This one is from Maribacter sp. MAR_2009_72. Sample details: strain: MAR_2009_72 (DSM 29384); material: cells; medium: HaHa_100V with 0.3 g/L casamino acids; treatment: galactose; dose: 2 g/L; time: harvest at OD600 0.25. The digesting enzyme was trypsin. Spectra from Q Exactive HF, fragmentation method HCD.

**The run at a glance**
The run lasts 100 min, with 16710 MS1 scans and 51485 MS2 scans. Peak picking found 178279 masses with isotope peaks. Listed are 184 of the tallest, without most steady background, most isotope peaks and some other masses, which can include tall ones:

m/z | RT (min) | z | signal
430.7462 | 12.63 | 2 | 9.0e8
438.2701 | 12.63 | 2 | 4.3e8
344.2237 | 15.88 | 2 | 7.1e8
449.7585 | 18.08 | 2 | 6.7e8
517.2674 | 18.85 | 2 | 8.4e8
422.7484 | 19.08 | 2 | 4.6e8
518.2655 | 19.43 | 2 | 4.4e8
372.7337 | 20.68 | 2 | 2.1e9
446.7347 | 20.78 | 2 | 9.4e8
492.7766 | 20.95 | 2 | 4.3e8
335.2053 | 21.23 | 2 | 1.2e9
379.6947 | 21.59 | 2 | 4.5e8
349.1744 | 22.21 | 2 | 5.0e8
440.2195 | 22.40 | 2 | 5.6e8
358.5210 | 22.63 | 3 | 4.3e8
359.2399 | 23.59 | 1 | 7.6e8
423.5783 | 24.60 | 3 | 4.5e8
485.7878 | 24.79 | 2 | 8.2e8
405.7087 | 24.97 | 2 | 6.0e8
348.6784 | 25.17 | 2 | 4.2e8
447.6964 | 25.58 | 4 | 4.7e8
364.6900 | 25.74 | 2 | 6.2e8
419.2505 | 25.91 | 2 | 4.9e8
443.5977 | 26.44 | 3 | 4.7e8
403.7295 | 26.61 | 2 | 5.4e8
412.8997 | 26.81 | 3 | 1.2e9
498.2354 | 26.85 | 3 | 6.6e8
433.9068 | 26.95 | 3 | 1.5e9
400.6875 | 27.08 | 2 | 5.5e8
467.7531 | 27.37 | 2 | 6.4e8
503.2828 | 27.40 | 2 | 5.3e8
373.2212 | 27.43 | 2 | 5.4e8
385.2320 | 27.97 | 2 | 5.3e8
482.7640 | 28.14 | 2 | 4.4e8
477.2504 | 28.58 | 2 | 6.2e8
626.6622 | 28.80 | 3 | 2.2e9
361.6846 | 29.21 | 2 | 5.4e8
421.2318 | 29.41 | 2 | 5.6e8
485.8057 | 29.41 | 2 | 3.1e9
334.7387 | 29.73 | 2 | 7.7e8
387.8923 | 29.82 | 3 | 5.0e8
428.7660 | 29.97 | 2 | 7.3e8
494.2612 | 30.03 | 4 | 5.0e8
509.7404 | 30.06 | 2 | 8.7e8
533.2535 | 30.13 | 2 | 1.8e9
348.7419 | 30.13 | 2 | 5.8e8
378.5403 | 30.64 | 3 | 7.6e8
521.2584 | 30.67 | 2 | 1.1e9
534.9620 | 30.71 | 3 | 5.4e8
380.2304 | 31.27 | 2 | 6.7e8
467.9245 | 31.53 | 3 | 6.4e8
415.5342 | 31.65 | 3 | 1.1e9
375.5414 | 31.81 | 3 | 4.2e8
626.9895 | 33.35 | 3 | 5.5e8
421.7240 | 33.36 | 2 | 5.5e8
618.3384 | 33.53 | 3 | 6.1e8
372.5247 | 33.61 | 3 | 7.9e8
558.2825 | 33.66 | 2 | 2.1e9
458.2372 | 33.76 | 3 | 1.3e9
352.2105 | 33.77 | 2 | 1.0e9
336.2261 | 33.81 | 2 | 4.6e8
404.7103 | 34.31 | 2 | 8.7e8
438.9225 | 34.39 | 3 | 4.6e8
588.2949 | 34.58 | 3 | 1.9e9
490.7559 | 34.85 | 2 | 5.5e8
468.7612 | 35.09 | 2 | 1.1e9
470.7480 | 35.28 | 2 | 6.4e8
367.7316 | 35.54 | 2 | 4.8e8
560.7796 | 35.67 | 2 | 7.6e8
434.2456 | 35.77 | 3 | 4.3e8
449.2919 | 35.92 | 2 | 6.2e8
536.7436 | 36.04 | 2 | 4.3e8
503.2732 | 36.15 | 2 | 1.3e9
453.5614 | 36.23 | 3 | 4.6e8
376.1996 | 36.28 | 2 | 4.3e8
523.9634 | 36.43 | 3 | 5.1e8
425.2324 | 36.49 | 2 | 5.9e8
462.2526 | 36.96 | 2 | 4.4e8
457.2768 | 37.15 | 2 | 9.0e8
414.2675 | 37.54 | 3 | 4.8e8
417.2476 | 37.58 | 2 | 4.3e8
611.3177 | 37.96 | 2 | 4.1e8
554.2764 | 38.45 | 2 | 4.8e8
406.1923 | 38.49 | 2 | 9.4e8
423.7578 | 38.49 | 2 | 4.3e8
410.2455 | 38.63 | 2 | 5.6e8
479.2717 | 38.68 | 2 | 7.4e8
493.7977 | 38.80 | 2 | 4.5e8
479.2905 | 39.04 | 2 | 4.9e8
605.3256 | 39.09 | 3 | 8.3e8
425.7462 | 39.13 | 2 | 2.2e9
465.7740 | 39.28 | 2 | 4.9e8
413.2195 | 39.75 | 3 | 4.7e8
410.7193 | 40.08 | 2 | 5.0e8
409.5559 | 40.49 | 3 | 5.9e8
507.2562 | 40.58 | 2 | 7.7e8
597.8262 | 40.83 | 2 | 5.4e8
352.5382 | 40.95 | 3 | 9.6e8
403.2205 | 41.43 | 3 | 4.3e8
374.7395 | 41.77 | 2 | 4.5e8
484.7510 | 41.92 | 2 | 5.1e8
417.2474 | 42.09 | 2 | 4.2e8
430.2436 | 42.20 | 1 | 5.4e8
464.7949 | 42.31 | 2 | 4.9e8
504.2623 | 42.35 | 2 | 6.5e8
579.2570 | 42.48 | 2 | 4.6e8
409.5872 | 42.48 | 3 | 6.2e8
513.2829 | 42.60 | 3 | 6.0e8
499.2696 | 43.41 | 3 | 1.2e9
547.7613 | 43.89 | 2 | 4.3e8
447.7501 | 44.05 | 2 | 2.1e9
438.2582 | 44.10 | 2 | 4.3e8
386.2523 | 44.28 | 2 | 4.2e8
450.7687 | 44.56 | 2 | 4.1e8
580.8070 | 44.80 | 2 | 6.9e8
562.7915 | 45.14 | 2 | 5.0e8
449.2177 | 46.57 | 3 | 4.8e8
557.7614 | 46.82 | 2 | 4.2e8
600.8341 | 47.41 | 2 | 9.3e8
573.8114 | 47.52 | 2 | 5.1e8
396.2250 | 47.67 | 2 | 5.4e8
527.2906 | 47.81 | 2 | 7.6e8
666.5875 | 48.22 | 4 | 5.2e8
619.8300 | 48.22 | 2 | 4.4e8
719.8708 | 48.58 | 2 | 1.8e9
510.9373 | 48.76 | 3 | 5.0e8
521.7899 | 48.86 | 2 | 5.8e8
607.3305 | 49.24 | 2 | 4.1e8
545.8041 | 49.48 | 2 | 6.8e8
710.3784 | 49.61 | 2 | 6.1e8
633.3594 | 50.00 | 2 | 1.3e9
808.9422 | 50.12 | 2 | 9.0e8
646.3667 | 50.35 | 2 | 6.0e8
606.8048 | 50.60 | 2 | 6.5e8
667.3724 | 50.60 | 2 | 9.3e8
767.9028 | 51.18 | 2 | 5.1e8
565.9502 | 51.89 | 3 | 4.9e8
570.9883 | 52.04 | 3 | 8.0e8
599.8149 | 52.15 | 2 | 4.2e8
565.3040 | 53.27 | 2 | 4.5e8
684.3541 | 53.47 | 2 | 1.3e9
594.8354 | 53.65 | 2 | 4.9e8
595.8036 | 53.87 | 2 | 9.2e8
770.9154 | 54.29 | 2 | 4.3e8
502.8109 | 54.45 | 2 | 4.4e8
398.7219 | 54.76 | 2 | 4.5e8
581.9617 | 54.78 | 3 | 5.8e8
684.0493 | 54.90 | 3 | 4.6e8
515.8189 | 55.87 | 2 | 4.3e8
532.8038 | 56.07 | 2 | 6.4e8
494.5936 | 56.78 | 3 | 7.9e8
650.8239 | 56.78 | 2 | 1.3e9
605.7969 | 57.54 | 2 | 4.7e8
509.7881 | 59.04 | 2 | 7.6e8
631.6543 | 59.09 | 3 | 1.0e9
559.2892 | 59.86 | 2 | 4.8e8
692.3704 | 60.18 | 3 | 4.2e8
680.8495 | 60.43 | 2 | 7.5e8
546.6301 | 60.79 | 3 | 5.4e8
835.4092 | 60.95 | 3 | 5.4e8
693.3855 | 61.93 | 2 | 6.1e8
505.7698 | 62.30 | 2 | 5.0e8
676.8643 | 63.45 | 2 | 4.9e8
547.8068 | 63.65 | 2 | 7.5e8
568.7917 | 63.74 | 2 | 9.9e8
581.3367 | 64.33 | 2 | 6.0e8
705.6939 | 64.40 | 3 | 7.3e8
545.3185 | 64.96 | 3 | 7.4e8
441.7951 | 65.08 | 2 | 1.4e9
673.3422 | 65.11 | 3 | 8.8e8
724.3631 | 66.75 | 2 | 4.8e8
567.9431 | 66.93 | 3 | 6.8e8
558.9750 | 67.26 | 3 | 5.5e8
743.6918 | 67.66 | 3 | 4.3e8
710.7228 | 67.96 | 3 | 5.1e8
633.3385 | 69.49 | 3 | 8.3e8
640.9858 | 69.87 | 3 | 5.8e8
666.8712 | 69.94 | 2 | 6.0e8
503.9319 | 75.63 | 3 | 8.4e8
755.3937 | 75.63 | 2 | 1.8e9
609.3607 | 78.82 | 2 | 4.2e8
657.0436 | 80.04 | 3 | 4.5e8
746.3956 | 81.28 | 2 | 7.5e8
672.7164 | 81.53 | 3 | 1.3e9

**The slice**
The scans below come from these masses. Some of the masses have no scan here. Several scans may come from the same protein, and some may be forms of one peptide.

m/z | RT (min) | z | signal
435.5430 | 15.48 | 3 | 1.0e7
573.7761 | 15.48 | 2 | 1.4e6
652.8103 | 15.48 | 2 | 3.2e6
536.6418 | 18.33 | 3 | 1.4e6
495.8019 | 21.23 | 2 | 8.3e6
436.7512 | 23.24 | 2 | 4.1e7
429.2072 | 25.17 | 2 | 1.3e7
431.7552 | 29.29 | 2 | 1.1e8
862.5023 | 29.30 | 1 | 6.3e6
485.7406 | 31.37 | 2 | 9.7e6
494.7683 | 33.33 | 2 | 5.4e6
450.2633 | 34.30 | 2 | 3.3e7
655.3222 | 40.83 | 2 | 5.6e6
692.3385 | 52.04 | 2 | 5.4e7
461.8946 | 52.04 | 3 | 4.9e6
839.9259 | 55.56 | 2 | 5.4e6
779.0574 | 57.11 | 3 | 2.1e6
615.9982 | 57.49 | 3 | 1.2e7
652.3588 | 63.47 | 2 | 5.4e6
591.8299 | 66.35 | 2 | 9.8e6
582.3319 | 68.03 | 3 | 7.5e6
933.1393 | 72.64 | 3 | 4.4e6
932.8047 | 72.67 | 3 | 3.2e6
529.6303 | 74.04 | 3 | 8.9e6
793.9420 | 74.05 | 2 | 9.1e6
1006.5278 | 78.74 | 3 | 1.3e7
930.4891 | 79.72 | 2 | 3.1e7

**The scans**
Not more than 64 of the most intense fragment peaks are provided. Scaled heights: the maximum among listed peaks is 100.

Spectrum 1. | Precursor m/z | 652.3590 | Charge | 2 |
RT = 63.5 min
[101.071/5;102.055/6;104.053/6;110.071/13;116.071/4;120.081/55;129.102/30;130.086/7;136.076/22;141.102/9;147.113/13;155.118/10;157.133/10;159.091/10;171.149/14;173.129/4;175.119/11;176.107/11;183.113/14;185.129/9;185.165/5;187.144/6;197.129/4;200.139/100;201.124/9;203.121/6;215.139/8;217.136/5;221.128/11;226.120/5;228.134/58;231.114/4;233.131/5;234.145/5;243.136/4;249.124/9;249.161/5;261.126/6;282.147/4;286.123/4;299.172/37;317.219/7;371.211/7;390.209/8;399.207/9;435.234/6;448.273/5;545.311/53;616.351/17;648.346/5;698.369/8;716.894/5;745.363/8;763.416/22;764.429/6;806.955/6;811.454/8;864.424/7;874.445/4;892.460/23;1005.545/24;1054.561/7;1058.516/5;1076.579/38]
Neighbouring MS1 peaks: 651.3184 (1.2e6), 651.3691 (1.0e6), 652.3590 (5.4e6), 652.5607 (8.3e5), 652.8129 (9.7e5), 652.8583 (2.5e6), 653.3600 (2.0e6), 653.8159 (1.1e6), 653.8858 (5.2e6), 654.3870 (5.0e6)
What it could be:
1. NIALEFAPMGIK | 0.99
Source protein: Short-chain dehydrogenase (CJ263_18640, A0A223VBN4, Maribacter cobaltidurans)
Peaks accounted for: 102.06 (imm. E) | 104.05 (imm. M) | 120.08 (imm. F) | 129.10 (y1-H2O+) | 130.09 (y1-NH3+) | 147.11 (y1+) | 157.13 (internal IA-CO) | 185.13 (internal IA) | 200.14 (a2+) | 215.14 (internal LE-CO) | 228.13 (b2+) | 243.14 (internal LE) | 282.15 (b3-NH3+) | 286.12 (internal PMG) | 299.17 (b3+) | 317.22 (y3+) | 399.21 (internal PMGI) | 545.31 (y5+) | 616.35 (y6+) | 763.42 (y7+) | 874.45 (y8-H2O+) | 892.46 (y8+) | 1005.55 (y9+) | 1076.58 (y10+)

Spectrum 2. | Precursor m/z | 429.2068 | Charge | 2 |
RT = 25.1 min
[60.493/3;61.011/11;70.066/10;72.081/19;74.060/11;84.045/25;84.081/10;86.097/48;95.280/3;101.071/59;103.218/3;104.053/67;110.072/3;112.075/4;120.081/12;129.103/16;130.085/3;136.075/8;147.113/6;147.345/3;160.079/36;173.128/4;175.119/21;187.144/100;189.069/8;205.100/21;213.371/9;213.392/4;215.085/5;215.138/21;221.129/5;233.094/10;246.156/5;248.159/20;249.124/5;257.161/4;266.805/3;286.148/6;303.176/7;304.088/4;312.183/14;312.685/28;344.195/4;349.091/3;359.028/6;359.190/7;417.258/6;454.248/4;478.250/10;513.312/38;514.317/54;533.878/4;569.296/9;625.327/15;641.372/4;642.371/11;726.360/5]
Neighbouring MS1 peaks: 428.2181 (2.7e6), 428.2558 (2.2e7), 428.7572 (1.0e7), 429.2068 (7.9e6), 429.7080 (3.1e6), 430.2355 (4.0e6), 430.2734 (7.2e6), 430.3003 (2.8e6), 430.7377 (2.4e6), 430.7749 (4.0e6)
What it could be:
1. MTFTETK | 0.99
Peaks accounted for: 74.06 (imm. T) | 84.05 (imm. E-H2O) | 84.08 (imm. K-NH3) | 104.05 (imm. M) | 120.08 (imm. F) | 129.10 (y1-H2O+) | 130.09 (y1-NH3+) | 147.11 (y1+) | 205.10 (a2+) | 215.09 (b2-H2O+) | 233.09 (b2+) | 248.16 (y2+) | 359.19 (y3-H2O+) | 478.25 (y4+) | 625.33 (y5+) | 726.36 (y6+)

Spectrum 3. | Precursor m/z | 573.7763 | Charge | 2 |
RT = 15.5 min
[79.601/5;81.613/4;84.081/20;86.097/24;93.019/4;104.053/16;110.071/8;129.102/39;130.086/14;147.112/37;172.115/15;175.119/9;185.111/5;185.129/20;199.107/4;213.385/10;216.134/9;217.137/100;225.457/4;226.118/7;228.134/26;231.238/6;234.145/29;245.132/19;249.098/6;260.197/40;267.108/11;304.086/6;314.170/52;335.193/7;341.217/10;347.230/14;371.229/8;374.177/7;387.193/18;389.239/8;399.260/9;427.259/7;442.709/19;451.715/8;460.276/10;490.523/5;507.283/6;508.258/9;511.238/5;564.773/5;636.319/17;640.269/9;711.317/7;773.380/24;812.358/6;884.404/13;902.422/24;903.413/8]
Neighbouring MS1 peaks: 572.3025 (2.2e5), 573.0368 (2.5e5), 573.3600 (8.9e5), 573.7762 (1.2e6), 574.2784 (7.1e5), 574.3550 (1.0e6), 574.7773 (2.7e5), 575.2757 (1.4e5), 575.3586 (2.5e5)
What it could be:
1. MIEHEATTSK | 0.99
Source protein: Iron-regulated ABC transporter membrane component SufB (SAMN05192540_1272, A0A1H4LEL1, Maribacter dokdonensis)
Peaks accounted for: 84.08 (imm. K-NH3) | 86.10 (imm. L/I) | 104.05 (imm. M) | 110.07 (imm. H) | 129.10 (y1-H2O+) | 130.09 (y1-NH3+) | 147.11 (y1+) | 216.13 (y2-H2O+) | 217.14 (a2+) | 234.15 (y2+) | 245.13 (b2+) | 249.10 (internal EH-H2O) | 267.11 (internal EH) | 335.19 (y3+) | 374.18 (b3+) | 387.19 (y7++) | 442.71 (y8-H2O++) | 451.72 (y8++) | 507.28 (y5+) | 508.26 (y9++) | 511.24 (b4+) | 564.77 (precursor-H2O++) | 636.32 (y6+) | 640.27 (b5+) | 711.32 (b6+) | 773.38 (y7+) | 812.36 (b7+) | 884.40 (y8-H2O+) | 902.42 (y8+)

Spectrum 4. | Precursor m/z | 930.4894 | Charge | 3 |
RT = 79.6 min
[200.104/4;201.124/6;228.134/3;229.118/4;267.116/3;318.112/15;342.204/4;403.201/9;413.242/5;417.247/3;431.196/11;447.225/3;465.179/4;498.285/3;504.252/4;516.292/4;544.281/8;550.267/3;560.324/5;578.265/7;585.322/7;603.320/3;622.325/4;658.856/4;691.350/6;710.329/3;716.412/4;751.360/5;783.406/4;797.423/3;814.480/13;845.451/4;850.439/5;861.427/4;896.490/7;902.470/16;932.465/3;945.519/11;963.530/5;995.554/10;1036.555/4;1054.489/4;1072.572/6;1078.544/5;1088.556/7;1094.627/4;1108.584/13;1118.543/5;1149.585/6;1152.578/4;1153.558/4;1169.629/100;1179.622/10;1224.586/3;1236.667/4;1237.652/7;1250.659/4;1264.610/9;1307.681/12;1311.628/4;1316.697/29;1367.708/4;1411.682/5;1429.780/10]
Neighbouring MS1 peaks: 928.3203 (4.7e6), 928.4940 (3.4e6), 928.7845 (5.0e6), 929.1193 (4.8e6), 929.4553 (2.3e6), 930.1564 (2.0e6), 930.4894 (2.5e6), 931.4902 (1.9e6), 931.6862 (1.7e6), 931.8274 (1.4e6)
What it could be:
1. SGAKPNDLLVVTGDLGAAYMGLQVLER picked at isotope +2 | 0.90
Peaks accounted for: 200.10 (internal GAA) | 342.20 (internal DLL) | 417.25 (y3+) | 498.29 (b10++) | 783.41 (b8+) | 814.48 (y7+) | 896.49 (b9+) | 945.52 (y8+) | 995.55 (b10+) | 1094.63 (b11+) | 1108.58 (y9+) | 1179.62 (y10+) | 1250.66 (y11+) | 1307.68 (y12+) | 1367.71 (b14+)

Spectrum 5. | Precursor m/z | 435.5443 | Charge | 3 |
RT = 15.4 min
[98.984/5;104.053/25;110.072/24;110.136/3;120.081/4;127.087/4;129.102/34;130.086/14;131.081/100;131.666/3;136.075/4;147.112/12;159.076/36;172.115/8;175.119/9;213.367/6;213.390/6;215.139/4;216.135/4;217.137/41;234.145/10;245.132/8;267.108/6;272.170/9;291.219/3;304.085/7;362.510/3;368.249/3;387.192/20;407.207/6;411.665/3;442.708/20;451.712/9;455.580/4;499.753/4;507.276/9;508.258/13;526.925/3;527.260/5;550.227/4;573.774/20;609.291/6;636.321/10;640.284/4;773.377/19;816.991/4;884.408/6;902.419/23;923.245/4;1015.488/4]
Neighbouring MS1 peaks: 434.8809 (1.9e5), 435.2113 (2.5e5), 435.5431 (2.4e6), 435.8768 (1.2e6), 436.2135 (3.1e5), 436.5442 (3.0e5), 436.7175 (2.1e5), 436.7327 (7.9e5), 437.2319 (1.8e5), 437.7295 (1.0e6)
Relative to scan 3, the neutral mass is about 158.07 Da heavier. The two peak together, so the shorter may have broken off the longer in the ion source. Recurring here: that scan's y2+, y5+, y6+, y7+, y7++, y8+, y8++ and y9++.
What it could be:
1. SAMIEHEATTSK | 0.99
Source protein: Iron-regulated ABC transporter membrane component SufB (SAMN05192540_1272, A0A1H4LEL1, Maribacter dokdonensis)
Peaks accounted for: 104.05 (imm. M) | 110.07 (imm. H) | 129.10 (y1-H2O+) | 130.09 (y1-NH3+) | 131.08 (a2+) | 147.11 (y1+) | 159.08 (b2+) | 216.14 (y2-H2O+) | 217.14 (internal MI-CO) | 234.15 (y2+) | 245.13 (internal MI) | 267.11 (internal EH) | 387.19 (y7++) | 442.71 (y8-H2O++) | 451.71 (y8++) | 507.28 (y5+) | 508.26 (y9++) | 573.77 (y10++) | 609.29 (y11++) | 636.32 (y6+) | 773.38 (y7+) | 884.41 (y8-H2O+) | 902.42 (y8+) | 1015.49 (y9+)

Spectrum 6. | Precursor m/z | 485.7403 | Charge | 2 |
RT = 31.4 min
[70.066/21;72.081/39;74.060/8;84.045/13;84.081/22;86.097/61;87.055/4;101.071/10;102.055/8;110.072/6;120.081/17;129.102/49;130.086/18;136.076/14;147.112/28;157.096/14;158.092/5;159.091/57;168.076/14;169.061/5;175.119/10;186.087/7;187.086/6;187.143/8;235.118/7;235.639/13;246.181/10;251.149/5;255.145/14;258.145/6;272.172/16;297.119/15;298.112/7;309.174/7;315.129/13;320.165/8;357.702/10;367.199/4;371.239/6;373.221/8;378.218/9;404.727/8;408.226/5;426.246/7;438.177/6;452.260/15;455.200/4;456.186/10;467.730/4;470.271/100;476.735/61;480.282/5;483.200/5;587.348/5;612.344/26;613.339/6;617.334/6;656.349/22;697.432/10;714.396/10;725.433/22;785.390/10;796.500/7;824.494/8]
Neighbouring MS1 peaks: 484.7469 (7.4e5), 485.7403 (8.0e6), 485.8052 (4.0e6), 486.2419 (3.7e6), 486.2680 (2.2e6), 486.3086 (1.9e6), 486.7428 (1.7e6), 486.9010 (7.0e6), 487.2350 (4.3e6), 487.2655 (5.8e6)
What it could be:
1. QGEWPTPR | 0.99
Peaks accounted for: 70.07 (imm. P) | 74.06 (imm. T) | 84.05 (imm. E-H2O) | 101.07 (a1+) | 102.06 (imm. E) | 158.09 (a2+) | 159.09 (imm. W) | 168.08 (b2-H2O+) | 169.06 (b2-NH3+) | 175.12 (y1+) | 186.09 (b2+) | 235.64 (y4++) | 255.15 (y2-NH3+) | 272.17 (y2+) | 297.12 (b3-H2O+) | 315.13 (b3+) | 320.17 (y5-NH3++) | 373.22 (y3+) | 452.26 (y4-H2O+) | 470.27 (y4+) | 476.74 (precursor-H2O++) | 483.20 (b4-H2O+) | 656.35 (y5+) | 785.39 (y6+)

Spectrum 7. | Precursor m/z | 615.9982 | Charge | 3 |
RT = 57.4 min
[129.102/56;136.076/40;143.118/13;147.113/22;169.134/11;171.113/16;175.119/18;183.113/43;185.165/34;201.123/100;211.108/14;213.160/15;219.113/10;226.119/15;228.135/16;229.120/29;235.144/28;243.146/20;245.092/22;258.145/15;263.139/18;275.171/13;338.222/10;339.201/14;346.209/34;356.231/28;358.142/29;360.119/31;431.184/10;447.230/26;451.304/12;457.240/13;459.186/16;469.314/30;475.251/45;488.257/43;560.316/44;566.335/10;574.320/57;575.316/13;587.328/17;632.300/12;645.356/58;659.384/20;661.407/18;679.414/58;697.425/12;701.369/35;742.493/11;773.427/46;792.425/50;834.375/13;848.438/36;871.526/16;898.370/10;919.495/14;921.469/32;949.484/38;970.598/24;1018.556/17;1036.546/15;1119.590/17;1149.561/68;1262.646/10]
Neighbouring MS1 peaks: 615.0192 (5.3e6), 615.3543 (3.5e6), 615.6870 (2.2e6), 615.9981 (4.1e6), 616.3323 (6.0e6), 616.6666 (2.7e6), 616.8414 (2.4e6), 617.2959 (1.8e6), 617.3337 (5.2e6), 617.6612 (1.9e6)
What it could be:
1. EVLNKLPMEFAVEAQK | 0.99
Source protein: Iron-regulated ABC transporter membrane component SufB (SAMN05192540_1272, A0A1H4LEL1, Maribacter dokdonensis)
Peaks accounted for: 129.10 (y1-H2O+) | 147.11 (y1+) | 201.12 (a2+) | 211.11 (b2-H2O+) | 229.12 (b2+) | 258.15 (y2-NH3+) | 275.17 (y2+) | 346.21 (y3+) | 356.23 (internal LNK) | 358.14 (internal PME) | 457.24 (y4-H2O+) | 469.31 (internal LNKL) | 475.25 (y4+) | 566.34 (b5-H2O+) | 574.32 (y5+) | 645.36 (y6+) | 679.41 (b6-H2O+) | 697.43 (b6+) | 792.43 (y7+) | 921.47 (y8+) | 1036.55 (b9-H2O+) | 1149.56 (y10+) | 1262.65 (y11+)

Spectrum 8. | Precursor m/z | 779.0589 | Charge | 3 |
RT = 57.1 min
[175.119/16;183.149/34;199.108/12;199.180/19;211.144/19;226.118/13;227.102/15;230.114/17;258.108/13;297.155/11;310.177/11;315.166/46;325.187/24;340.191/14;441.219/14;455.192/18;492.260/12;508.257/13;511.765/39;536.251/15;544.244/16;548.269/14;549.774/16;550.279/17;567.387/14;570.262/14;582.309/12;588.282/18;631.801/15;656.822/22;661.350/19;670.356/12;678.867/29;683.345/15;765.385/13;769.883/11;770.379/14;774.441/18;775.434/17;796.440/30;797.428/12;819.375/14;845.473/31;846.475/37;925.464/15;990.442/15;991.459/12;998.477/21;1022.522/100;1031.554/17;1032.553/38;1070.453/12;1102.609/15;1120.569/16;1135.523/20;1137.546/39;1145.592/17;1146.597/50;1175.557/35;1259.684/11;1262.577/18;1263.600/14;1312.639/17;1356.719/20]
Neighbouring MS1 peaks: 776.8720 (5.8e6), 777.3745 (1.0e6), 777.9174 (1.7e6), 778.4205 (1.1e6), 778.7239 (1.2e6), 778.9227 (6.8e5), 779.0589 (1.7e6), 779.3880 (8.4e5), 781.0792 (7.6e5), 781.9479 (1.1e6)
What it could be:
1. KADPNKTLDDVDPELLEMYK picked at isotope +1 | 0.99
Source protein: Iron-regulated ABC transporter membrane component SufB (SAMN05192540_1272, A0A1H4LEL1, Maribacter dokdonensis)
Peaks accounted for: 297.16 (b3-H2O+) | 310.18 (y2+) | 315.17 (b3+) | 441.22 (y3+) | 492.26 (b9++) | 508.26 (b5-H2O+) | 511.77 (y8++) | 549.77 (b10++) | 550.28 (b10++ isotope) | 570.26 (y4+) | 582.31 (internal PELLE) | 656.82 (b12++) | 683.35 (y5+) | 925.46 (y7+) | 1022.52 (y8+) | 1137.55 (y9+) | 1312.64 (b12+)

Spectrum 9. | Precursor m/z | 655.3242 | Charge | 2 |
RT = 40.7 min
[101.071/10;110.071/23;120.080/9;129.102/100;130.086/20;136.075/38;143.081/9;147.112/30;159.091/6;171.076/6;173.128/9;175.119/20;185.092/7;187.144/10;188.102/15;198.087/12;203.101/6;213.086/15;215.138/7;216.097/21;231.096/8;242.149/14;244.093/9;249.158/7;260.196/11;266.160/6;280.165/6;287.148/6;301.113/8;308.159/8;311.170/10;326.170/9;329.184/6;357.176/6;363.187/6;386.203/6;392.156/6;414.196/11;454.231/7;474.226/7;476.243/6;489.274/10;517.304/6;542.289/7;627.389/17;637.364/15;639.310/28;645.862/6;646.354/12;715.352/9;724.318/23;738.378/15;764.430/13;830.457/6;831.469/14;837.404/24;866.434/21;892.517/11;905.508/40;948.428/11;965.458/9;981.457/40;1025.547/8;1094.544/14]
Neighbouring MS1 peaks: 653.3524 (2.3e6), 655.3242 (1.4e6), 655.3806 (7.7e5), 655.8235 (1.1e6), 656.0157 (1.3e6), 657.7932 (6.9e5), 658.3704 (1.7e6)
What it could be:
1. NTIDQVYETAR | 0.99
Peaks accounted for: 101.07 (imm. Q) | 136.08 (imm. Y) | 175.12 (y1+) | 188.10 (a2+) | 198.09 (b2-H2O+) | 216.10 (b2+) | 311.17 (b3-H2O+) | 329.18 (b3+) | 357.18 (internal IDQ) | 476.24 (y4+) | 639.31 (y5+) | 738.38 (y6+) | 866.43 (y7+) | 981.46 (y8+) | 1094.54 (y9+)
Apparently also in the isolation window: ETIQITEMSEK, 2+, precursor 654.82. Ions: 147.11 (y1+) | 231.10 (b2+) | 363.19 (y3+) | 724.32 (y6+) | 837.40 (y7+) | 965.46 (y8+)

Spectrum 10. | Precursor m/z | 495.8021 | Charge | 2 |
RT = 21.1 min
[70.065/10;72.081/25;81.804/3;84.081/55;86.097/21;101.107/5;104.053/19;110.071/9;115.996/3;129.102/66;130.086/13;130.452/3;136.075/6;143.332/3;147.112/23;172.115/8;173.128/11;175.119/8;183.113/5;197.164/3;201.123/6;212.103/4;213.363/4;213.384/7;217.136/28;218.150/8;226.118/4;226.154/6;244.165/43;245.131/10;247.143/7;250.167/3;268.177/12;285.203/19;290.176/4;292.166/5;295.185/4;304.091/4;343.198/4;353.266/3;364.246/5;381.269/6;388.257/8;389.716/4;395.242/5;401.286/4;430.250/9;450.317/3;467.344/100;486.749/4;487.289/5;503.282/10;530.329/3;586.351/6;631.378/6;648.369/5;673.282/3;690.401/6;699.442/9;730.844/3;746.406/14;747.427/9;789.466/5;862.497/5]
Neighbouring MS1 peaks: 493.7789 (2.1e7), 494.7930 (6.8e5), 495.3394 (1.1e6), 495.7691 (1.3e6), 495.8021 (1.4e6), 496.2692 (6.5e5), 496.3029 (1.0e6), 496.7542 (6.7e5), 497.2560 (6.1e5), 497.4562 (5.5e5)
What it could be:
1. KYIGSVVPK | 0.99
Source protein: Iron-regulated ABC transporter membrane component SufB (SAMN05192540_1272, A0A1H4LEL1, Maribacter dokdonensis)
Peaks accounted for: 70.07 (imm. P) | 72.08 (imm. V) | 84.08 (imm. K-NH3) | 86.10 (imm. L/I) | 101.11 (a1+) | 129.10 (y1-H2O+) | 130.09 (y1-NH3+) | 136.08 (imm. Y) | 147.11 (y1+) | 226.15 (y2-H2O+) | 244.17 (y2+) | 292.17 (b2+) | 343.20 (internal GSVV) | 487.29 (precursor-NH3++) | 586.35 (y6+) | 648.37 (b6+) | 699.44 (y7+) | 747.43 (b7+) | 862.50 (y8+)

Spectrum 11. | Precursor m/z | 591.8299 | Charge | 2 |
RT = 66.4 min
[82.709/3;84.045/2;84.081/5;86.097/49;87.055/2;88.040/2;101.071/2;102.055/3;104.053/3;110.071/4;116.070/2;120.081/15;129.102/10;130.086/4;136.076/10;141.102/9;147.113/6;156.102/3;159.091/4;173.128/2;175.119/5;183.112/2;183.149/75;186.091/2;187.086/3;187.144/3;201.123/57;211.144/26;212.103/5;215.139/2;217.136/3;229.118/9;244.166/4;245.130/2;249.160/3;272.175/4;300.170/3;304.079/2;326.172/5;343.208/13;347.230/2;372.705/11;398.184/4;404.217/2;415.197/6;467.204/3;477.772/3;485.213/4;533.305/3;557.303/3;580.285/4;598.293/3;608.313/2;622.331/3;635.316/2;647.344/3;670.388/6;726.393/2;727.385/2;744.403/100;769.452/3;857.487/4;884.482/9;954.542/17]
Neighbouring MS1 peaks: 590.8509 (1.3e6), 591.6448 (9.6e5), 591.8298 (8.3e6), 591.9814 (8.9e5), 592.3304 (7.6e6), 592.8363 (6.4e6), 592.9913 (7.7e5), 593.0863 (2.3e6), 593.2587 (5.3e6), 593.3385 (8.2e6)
What it could be:
1. DIPIPNWSIK | 0.99
Peaks accounted for: 84.08 (imm. K-NH3) | 86.10 (imm. L/I) | 87.06 (imm. N) | 88.04 (a1+) | 129.10 (y1-H2O+) | 130.09 (y1-NH3+) | 147.11 (y1+) | 159.09 (imm. W) | 183.15 (internal IP-CO) | 201.12 (a2+) | 211.14 (internal IP) | 212.10 (internal PN) | 229.12 (b2+) | 326.17 (b3+) | 347.23 (y3+) | 372.71 (y6++) | 398.18 (internal PNW) | 477.77 (y8++) | 485.21 (internal PNWS) | 533.31 (y4+) | 598.29 (internal PNWSI) | 647.34 (y5+) | 726.39 (y6-H2O+) | 727.39 (y6-NH3+) | 744.40 (y6+) | 857.49 (y7+) | 954.54 (y8+)
Apparently also in the isolation window: LWDVLVDPAR, 2+, precursor 592.33. Ions: 175.12 (y1+) | 300.17 (b2+) | 343.21 (y3+) | 415.20 (b3+) | 557.30 (y5+) | 670.39 (y6+) | 769.45 (y7+) | 884.48 (y8+)

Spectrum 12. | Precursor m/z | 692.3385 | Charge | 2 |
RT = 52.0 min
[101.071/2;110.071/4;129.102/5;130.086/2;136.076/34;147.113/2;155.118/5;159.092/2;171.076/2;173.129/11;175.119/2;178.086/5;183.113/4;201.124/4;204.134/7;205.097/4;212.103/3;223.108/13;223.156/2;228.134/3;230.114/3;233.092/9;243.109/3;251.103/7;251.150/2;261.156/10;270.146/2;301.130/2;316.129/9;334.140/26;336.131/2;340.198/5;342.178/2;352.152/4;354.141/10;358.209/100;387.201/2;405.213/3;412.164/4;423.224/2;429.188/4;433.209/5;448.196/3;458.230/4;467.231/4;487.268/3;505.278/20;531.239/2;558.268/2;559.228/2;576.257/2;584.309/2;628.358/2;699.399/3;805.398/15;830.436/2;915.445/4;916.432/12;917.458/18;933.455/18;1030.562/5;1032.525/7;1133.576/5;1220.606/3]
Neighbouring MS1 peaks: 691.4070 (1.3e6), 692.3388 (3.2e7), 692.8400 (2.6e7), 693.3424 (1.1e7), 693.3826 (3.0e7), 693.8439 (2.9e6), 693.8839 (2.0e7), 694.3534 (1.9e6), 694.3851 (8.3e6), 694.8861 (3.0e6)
What it could be:
1. YSTVQNWFPGGK | 0.99
Source protein: Iron-regulated ABC transporter membrane component SufB (SAMN05192540_1272, A0A1H4LEL1, Maribacter dokdonensis)
Peaks accounted for: 101.07 (imm. Q) | 129.10 (y1-H2O+) | 130.09 (y1-NH3+) | 136.08 (imm. Y) | 147.11 (y1+) | 159.09 (imm. W) | 173.13 (internal TV-CO) | 183.11 (internal TV-H2O) | 201.12 (internal TV) | 204.13 (y2+) | 212.10 (internal PGG) | 223.11 (a2+) | 228.13 (internal VQ) | 233.09 (b2-H2O+) | 243.11 (internal QN) | 251.10 (b2+) | 261.16 (y3+) | 301.13 (internal NW) | 334.14 (b3-H2O+) | 340.20 (y4-H2O+) | 342.18 (internal VQN) | 352.15 (b3+) | 358.21 (y4+) | 429.19 (internal QNW) | 433.21 (b4-H2O+) | 448.20 (internal NWF) | 467.23 (y8++) | 505.28 (y5+) | 576.26 (internal QNWF) | 805.40 (y7+) | 916.43 (y8-NH3+) | 933.46 (y8+) | 1032.53 (y9+) | 1133.58 (y10+) | 1220.61 (y11+)

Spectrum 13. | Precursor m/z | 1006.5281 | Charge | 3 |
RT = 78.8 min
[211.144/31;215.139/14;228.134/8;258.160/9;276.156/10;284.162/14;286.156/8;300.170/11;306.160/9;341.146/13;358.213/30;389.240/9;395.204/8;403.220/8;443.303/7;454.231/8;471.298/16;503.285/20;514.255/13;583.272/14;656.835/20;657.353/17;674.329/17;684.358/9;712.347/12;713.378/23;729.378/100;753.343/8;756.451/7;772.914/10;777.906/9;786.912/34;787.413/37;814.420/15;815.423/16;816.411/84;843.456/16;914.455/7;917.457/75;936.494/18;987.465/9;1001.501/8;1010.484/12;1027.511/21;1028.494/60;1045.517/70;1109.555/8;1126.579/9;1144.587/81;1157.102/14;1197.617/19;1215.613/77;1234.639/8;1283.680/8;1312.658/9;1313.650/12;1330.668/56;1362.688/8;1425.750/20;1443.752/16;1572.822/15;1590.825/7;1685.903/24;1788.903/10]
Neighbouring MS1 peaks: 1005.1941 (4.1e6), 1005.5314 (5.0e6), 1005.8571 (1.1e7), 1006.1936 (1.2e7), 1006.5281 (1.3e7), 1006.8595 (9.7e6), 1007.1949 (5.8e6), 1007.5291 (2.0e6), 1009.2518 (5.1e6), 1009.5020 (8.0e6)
What it could be: unassigned

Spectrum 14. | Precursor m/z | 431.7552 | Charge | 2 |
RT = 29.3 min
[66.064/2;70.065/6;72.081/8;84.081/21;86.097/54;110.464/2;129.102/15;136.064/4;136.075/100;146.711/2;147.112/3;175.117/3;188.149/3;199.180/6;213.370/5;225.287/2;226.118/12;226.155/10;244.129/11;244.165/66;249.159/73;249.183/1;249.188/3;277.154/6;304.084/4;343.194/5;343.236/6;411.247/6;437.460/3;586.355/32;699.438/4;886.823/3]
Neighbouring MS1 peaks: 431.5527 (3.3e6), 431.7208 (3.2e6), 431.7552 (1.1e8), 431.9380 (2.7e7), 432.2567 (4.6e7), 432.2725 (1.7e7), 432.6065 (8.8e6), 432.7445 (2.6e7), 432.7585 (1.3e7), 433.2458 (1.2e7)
Compared with scan 10, the neutral mass is about 128.09 Da lighter. Recurring here: that scan's y1+, y2+, y6+ and y7+.
What it could be:
1. YIGSVVPK | 0.99
Source protein: Iron-regulated ABC transporter membrane component SufB (SAMN05192540_1272, A0A1H4LEL1, Maribacter dokdonensis)
Peaks accounted for: 70.07 (imm. P) | 72.08 (imm. V) | 84.08 (imm. K-NH3) | 86.10 (imm. L/I) | 129.10 (y1-H2O+) | 136.08 (imm. Y) | 147.11 (y1+) | 226.12 (internal GSV-H2O) | 226.16 (y2-H2O+) | 244.13 (internal GSV) | 244.17 (y2+) | 249.16 (a2+) | 277.15 (b2+) | 343.19 (internal GSVV) | 343.24 (y3+) | 586.36 (y6+) | 699.44 (y7+)

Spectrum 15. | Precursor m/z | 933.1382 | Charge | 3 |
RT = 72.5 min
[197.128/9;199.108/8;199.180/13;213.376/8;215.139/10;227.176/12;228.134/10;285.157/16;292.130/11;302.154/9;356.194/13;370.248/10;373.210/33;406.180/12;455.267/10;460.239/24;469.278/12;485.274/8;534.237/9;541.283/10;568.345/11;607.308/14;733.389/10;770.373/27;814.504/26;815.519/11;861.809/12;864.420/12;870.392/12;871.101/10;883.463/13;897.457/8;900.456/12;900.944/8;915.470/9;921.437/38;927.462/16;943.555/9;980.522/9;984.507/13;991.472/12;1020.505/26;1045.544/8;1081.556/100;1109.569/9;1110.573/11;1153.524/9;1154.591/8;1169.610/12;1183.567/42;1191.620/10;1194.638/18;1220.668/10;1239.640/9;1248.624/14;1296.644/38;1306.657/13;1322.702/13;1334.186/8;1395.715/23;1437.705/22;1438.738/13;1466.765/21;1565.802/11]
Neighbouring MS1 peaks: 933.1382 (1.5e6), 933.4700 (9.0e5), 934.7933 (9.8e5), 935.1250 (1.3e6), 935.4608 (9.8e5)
What it could be:
1. MGINYQYITFKN[+0.9840]QLPTIYFSPEK picked at isotope +1 | 0.85
Peaks accounted for: 285.16 (internal GIN) | 302.15 (b3+) | 373.21 (y3+) | 460.24 (y4+) | 485.27 (internal KN[+0.9840]QL) | 541.28 (y9++) | 607.31 (y5+) | 770.37 (y6+) | 870.39 (b7+) | 883.46 (y7+) | 984.51 (y8+) | 1045.54 (y17++) | 1081.56 (y9+) | 1109.57 (y18++) | 1194.64 (y10+) | 1322.70 (y11+) | 1437.71 (y12+) | 1565.80 (y13+)

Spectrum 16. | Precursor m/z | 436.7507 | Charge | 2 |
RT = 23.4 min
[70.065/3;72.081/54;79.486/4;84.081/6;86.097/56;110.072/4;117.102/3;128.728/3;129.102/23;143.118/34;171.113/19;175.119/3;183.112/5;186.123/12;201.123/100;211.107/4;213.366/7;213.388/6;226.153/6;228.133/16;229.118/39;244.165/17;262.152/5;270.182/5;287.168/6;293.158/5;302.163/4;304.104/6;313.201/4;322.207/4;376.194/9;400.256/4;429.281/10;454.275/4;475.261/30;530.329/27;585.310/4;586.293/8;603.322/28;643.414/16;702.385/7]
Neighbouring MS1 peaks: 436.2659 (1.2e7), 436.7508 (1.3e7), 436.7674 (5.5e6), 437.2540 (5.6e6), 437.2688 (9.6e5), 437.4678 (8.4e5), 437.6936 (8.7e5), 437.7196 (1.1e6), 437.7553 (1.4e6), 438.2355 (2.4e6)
What it could be:
1. GLVQVNSR | 0.99
Source protein: Iron-regulated ABC transporter membrane component SufB (SAMN05192540_1272, A0A1H4LEL1, Maribacter dokdonensis)
Peaks accounted for: 72.08 (imm. V) | 86.10 (imm. L/I) | 143.12 (a2+) | 171.11 (b2+) | 175.12 (y1+) | 228.13 (internal VQ) | 262.15 (y2+) | 270.18 (b3+) | 293.16 (y5-H2O++) | 302.16 (y5++) | 376.19 (y3+) | 475.26 (y4+) | 585.31 (y5-H2O+) | 586.29 (y5-NH3+) | 603.32 (y5+) | 702.39 (y6+)

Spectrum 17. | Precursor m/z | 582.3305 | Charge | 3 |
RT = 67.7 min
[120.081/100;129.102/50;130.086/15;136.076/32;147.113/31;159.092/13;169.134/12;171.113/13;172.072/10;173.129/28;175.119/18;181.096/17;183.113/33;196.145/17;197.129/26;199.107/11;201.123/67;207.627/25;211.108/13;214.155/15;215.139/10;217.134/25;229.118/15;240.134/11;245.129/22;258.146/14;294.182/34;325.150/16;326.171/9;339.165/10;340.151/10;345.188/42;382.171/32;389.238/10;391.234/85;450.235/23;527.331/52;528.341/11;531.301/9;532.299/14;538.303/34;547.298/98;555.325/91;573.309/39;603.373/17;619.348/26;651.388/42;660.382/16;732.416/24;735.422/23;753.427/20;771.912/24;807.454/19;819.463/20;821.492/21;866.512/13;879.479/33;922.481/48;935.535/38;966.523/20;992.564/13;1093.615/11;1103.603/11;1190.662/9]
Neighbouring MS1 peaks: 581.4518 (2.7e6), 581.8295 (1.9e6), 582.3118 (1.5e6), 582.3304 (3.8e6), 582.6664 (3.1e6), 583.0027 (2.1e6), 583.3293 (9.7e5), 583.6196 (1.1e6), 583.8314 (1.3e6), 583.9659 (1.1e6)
What it could be:
1. RSTPIPTLFETLIQ[+0.9840]K | 0.95
Peaks accounted for: 120.08 (imm. F) | 129.10 (y1-H2O+) | 130.09 (y1-NH3+) | 147.11 (y1+) | 258.15 (y2-H2O+) | 345.19 (b3+) | 389.24 (y3+) | 527.33 (a5+) | 538.30 (b5-NH3+) | 555.33 (b5+) | 603.37 (y5+) | 732.42 (y6+) | 735.42 (b13++) | 753.43 (b7+) | 866.51 (b8+) | 879.48 (y7+) | 992.56 (y8+) | 1093.62 (y9+) | 1190.66 (y10+)

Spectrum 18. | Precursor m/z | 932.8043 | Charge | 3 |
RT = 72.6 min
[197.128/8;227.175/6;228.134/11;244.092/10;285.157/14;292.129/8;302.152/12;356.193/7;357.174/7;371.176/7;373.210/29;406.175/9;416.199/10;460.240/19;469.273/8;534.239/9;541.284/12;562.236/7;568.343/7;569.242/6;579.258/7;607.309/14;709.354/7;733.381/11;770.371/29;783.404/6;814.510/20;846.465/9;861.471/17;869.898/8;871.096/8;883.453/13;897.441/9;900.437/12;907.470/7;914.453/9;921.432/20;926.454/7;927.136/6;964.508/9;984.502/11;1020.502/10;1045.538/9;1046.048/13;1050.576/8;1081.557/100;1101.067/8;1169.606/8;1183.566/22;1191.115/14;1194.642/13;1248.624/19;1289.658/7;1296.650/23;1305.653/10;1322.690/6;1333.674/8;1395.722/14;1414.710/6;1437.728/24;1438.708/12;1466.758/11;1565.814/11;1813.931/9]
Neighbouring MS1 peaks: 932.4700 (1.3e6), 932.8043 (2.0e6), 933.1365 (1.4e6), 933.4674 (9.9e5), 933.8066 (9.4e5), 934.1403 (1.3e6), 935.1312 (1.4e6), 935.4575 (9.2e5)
What it could be:
1. MGINYQYITFKN[+0.9840]QLPTIYFSPEK | 0.90
2. MGINYQYITFKNQ[+0.9840]LPTIYFSPEK | 0.05
Too few site-determining ions to place the modification firmly.
Peaks accounted for under the best match: 228.13 (internal IN) | 244.09 (internal N[+0.9840]Q) | 285.16 (internal GIN) | 292.13 (internal YQ) | 302.15 (b3+) | 357.17 (internal N[+0.9840]QL) | 373.21 (y3+) | 406.18 (internal NYQ) | 416.20 (b4+) | 460.24 (y4+) | 541.28 (y9++) | 562.24 (b5-NH3+) | 579.26 (b5+) | 607.31 (y5+) | 709.35 (internal PTIYFS) | 770.37 (y6+) | 783.40 (y13++) | 883.45 (y7+) | 907.47 (y15++) | 927.14 (precursor-NH3+++) | 984.50 (y8+) | 1045.54 (y17++) | 1046.05 (y17++ isotope) | 1081.56 (y9+) | 1101.07 (y18-NH3++) | 1191.12 (y19++) | 1194.64 (y10+) | 1305.65 (y11-NH3+) | 1322.69 (y11+) | 1437.73 (y12+) | 1565.81 (y13+) | 1813.93 (y15+)

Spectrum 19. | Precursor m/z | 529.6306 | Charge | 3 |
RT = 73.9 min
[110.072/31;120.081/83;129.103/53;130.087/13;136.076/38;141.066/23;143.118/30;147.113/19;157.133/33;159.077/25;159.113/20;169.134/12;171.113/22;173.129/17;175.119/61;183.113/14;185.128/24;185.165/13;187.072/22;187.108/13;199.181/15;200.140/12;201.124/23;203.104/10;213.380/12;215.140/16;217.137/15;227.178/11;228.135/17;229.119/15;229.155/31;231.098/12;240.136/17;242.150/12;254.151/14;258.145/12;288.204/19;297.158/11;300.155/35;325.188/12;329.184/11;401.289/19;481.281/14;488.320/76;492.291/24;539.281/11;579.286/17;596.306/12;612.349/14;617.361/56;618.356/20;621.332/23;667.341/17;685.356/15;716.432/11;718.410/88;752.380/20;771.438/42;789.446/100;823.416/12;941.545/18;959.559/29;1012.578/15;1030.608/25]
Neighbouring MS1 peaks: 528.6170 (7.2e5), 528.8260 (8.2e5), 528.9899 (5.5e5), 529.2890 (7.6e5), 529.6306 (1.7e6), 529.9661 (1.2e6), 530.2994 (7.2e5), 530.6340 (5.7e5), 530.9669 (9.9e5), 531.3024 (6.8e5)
What it could be:
1. ADLASVAGIATESLIR | 0.99
Peaks accounted for: 143.12 (internal VA-CO) | 157.13 (internal LA-CO) | 159.08 (a2+) | 159.11 (internal SV-CO) | 171.11 (internal VA) | 173.13 (internal SL-CO) | 175.12 (y1+) | 183.11 (internal SL-H2O) | 185.13 (internal LA) | 187.07 (b2+) | 187.11 (internal SV) | 199.18 (internal LI-CO) | 201.12 (internal SL) | 203.10 (internal TE-CO) | 227.18 (internal LI) | 228.14 (internal VAG) | 229.12 (internal DL) | 231.10 (internal TE) | 240.14 (internal ASV-H2O) | 242.15 (internal AGI) | 258.15 (internal ASV) | 288.20 (y2+) | 300.16 (b3+) | 329.18 (internal ASVA) | 401.29 (y3+) | 488.32 (y4+) | 539.28 (b6-H2O+) | 617.36 (y5+) | 667.34 (b8-H2O+) | 685.36 (b8+) | 718.41 (y6+) | 771.44 (y7-H2O+) | 789.45 (y7+) | 941.55 (y9-H2O+) | 959.56 (y9+) | 1012.58 (y10-H2O+) | 1030.61 (y10+)

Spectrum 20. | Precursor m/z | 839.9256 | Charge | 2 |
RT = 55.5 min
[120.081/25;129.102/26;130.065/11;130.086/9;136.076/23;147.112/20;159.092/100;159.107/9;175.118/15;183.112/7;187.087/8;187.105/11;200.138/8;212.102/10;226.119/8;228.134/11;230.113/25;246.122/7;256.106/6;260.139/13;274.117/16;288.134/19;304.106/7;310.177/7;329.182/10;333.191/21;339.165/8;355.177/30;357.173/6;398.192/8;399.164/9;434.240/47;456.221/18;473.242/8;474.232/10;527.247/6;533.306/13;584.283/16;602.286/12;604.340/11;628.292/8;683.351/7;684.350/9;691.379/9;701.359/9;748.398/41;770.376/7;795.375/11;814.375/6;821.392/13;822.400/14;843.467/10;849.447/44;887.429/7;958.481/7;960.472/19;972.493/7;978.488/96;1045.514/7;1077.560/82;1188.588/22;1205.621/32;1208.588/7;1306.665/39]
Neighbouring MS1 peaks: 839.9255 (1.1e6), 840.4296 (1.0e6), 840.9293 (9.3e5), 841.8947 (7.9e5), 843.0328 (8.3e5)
What it could be:
1. VSWTQVETGSAVTWK | 0.99
Source protein: Iron-regulated ABC transporter membrane component SufB (SAMN05192540_1272, A0A1H4LEL1, Maribacter dokdonensis)
Peaks accounted for: 129.10 (y1-H2O+) | 130.09 (y1-NH3+) | 147.11 (y1+) | 159.09 (imm. W) | 187.11 (b2+) | 200.14 (internal QV-CO) | 212.10 (internal TQ-H2O) | 228.13 (internal QV) | 230.11 (internal TQ) | 246.12 (internal SW-CO) | 256.11 (internal SW-H2O) | 260.14 (internal WT-CO) | 274.12 (internal SW) | 288.13 (internal WT) | 329.18 (internal TQV) | 333.19 (y2+) | 355.18 (b3-H2O+) | 434.24 (y3+) | 456.22 (b4-H2O+) | 474.23 (b4+) | 533.31 (y4+) | 584.28 (b5-H2O+) | 602.29 (b5+) | 604.34 (y5+) | 683.35 (b6-H2O+) | 691.38 (y6+) | 701.36 (b6+) | 748.40 (y7+) | 849.45 (y8+) | 960.47 (y9-H2O+) | 978.49 (y9+) | 1077.56 (y10+) | 1188.59 (y11-NH3+) | 1205.62 (y11+) | 1306.67 (y12+)

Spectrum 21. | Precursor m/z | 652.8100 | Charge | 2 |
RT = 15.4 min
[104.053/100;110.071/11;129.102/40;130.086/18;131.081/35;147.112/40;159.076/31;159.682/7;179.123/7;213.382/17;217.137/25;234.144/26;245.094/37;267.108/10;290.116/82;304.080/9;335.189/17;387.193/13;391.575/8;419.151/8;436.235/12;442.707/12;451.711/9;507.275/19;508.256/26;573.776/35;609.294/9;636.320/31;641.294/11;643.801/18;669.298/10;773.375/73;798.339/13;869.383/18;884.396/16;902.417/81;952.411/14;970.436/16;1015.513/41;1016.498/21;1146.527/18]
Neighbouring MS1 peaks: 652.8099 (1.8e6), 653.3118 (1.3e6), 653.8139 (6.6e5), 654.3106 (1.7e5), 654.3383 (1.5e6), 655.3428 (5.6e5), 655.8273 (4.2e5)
Same neutral mass as scan 5, in a different charge state and at about the same time. The peaks in common include scan 5's y6+, y7+, y7++, y8+, y8++, y9++, y10++ and y11++.
What it could be:
1. SAMIEHEATTSK | 0.99
Source protein: Iron-regulated ABC transporter membrane component SufB (SAMN05192540_1272, A0A1H4LEL1, Maribacter dokdonensis)
Peaks accounted for: 104.05 (imm. M) | 110.07 (imm. H) | 129.10 (y1-H2O+) | 130.09 (y1-NH3+) | 131.08 (a2+) | 147.11 (y1+) | 159.08 (b2+) | 234.14 (y2+) | 267.11 (internal EH) | 290.12 (b3+) | 335.19 (y3+) | 387.19 (y7++) | 436.24 (y4+) | 442.71 (y8-H2O++) | 451.71 (y8++) | 507.28 (y5+) | 508.26 (y9++) | 573.78 (y10++) | 609.29 (y11++) | 636.32 (y6+) | 643.80 (precursor-H2O++) | 669.30 (b6+) | 773.38 (y7+) | 798.34 (b7+) | 869.38 (b8+) | 884.40 (y8-H2O+) | 902.42 (y8+) | 952.41 (b9-H2O+) | 970.44 (b9+) | 1015.51 (y9+) | 1146.53 (y10+)

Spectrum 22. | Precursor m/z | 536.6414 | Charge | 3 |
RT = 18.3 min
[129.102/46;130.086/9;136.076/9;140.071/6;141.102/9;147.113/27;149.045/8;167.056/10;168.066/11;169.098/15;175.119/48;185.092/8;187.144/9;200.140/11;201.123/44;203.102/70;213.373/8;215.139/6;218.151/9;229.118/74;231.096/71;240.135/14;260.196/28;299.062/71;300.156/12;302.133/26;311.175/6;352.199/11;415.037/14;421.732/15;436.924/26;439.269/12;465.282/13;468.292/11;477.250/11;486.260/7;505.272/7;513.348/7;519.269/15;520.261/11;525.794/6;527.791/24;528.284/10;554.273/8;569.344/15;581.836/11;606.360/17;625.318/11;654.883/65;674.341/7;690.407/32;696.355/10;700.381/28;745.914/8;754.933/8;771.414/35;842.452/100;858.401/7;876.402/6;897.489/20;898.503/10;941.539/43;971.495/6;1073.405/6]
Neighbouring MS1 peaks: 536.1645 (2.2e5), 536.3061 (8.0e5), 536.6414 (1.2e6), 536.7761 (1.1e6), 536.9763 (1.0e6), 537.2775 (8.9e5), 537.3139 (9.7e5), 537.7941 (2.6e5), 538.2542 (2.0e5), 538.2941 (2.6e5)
What it could be:
1. VEAPAAKPNKVNEIK | 0.98
Peaks accounted for: 129.10 (y1-H2O+) | 130.09 (y1-NH3+) | 147.11 (y1+) | 201.12 (a2+) | 229.12 (b2+) | 240.14 (internal APA) | 260.20 (y2+) | 300.16 (b3+) | 436.92 (y12+++) | 439.27 (internal PNKV) | 465.28 (internal PAAKP) | 468.29 (internal KPNK) | 486.26 (y4-NH3+) | 606.36 (y11++) | 654.88 (y12++) | 690.41 (y13++) | 745.91 (y14-H2O++) | 754.93 (y14++) | 941.54 (y8+)

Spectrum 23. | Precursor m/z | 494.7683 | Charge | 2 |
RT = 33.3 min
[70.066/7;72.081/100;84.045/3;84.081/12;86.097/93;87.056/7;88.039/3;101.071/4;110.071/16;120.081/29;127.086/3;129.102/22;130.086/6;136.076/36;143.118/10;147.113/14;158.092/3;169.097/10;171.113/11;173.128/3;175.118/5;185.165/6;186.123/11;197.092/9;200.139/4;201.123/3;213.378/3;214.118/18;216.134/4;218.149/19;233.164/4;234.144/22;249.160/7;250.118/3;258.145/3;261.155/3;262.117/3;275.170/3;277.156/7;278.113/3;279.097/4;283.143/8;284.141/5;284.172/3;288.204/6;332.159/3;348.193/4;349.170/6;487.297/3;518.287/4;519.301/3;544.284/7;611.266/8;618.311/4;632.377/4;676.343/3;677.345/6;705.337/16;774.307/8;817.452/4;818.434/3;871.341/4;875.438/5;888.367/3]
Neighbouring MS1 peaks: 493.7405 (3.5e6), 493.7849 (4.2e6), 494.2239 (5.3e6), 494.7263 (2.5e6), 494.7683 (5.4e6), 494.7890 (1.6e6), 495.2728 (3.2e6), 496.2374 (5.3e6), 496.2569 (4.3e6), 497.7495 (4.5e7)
What it could be:
1. LGISVDEQK | 0.99
Source protein: Iron-regulated ABC transporter membrane component SufB (SAMN05192540_1272, A0A1H4LEL1, Maribacter dokdonensis)
Peaks accounted for: 72.08 (imm. V) | 84.05 (imm. E-H2O) | 84.08 (imm. K-NH3) | 86.10 (imm. L/I) | 88.04 (imm. D) | 101.07 (imm. Q) | 129.10 (y1-H2O+) | 130.09 (y1-NH3+) | 143.12 (a2+) | 147.11 (y1+) | 171.11 (b2+) | 173.13 (internal IS-CO) | 201.12 (internal IS) | 258.15 (y2-NH3+) | 275.17 (y2+) | 618.31 (y5+) | 705.34 (y6+) | 818.43 (y7+) | 875.44 (y8+)

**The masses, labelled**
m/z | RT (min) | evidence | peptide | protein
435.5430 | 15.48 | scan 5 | SAMIEHEATTSK | Iron-regulated ABC transporter membrane component SufB (A0A1H4LEL1)
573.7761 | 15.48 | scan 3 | MIEHEATTSK | Iron-regulated ABC transporter membrane component SufB (A0A1H4LEL1)
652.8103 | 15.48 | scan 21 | SAMIEHEATTSK | Iron-regulated ABC transporter membrane component SufB (A0A1H4LEL1)
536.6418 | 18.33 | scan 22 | VEAPAAKPNKVNEIK | -
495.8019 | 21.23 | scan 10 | KYIGSVVPK | Iron-regulated ABC transporter membrane component SufB (A0A1H4LEL1)
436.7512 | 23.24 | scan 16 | GLVQVNSR | Iron-regulated ABC transporter membrane component SufB (A0A1H4LEL1)
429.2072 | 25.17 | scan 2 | MTFTETK | -
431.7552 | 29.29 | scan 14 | YIGSVVPK | Iron-regulated ABC transporter membrane component SufB (A0A1H4LEL1)
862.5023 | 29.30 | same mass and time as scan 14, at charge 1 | YIGSVVPK | Iron-regulated ABC transporter membrane component SufB (A0A1H4LEL1)
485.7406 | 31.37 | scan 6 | QGEWPTPR | -
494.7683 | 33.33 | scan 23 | LGISVDEQK | Iron-regulated ABC transporter membrane component SufB (A0A1H4LEL1)
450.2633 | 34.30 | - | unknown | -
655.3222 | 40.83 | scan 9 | NTIDQVYETAR | -
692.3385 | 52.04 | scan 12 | YSTVQNWFPGGK | Iron-regulated ABC transporter membrane component SufB (A0A1H4LEL1)
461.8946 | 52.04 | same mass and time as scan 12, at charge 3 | YSTVQNWFPGGK | Iron-regulated ABC transporter membrane component SufB (A0A1H4LEL1)
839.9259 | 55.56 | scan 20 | VSWTQVETGSAVTWK | Iron-regulated ABC transporter membrane component SufB (A0A1H4LEL1)
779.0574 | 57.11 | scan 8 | KADPNKTLDDVDPELLEMYK picked at isotope +1 | Iron-regulated ABC transporter membrane component SufB (A0A1H4LEL1)
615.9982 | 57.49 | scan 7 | EVLNKLPMEFAVEAQK | Iron-regulated ABC transporter membrane component SufB (A0A1H4LEL1)
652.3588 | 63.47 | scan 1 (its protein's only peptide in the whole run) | NIALEFAPMGIK | Short-chain dehydrogenase (A0A223VBN4) (rests on one peptide)
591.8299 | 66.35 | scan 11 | DIPIPNWSIK | -
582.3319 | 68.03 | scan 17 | RSTPIPTLFETLIQ[+0.9840]K | -
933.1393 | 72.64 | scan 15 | MGINYQYITFKN[+0.9840]QLPTIYFSPEK picked at isotope +1 | -
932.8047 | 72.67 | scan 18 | MGINYQYITFKN[+0.9840]QLPTIYFSPEK (site uncertain) | -
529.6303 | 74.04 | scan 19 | ADLASVAGIATESLIR | -
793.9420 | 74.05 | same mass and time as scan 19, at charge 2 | ADLASVAGIATESLIR | -
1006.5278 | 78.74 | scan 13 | unknown | -
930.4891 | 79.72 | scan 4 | SGAKPNDLLVVTGDLGAAYMGLQVLER picked at isotope +2 | -

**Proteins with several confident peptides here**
- Scans 3, 5, 7, 8, 10, 12, 14, 16, 20, 21 and 23: 10 peptides of Iron-regulated ABC transporter membrane component SufB (SAMN05192540_1272, A0A1H4LEL1, Maribacter dokdonensis). These scans cover residues 92-111, 113-121, 168-176, 267-278, 300-314, 374-381, 414-425 and 455-470 of its 481 residues.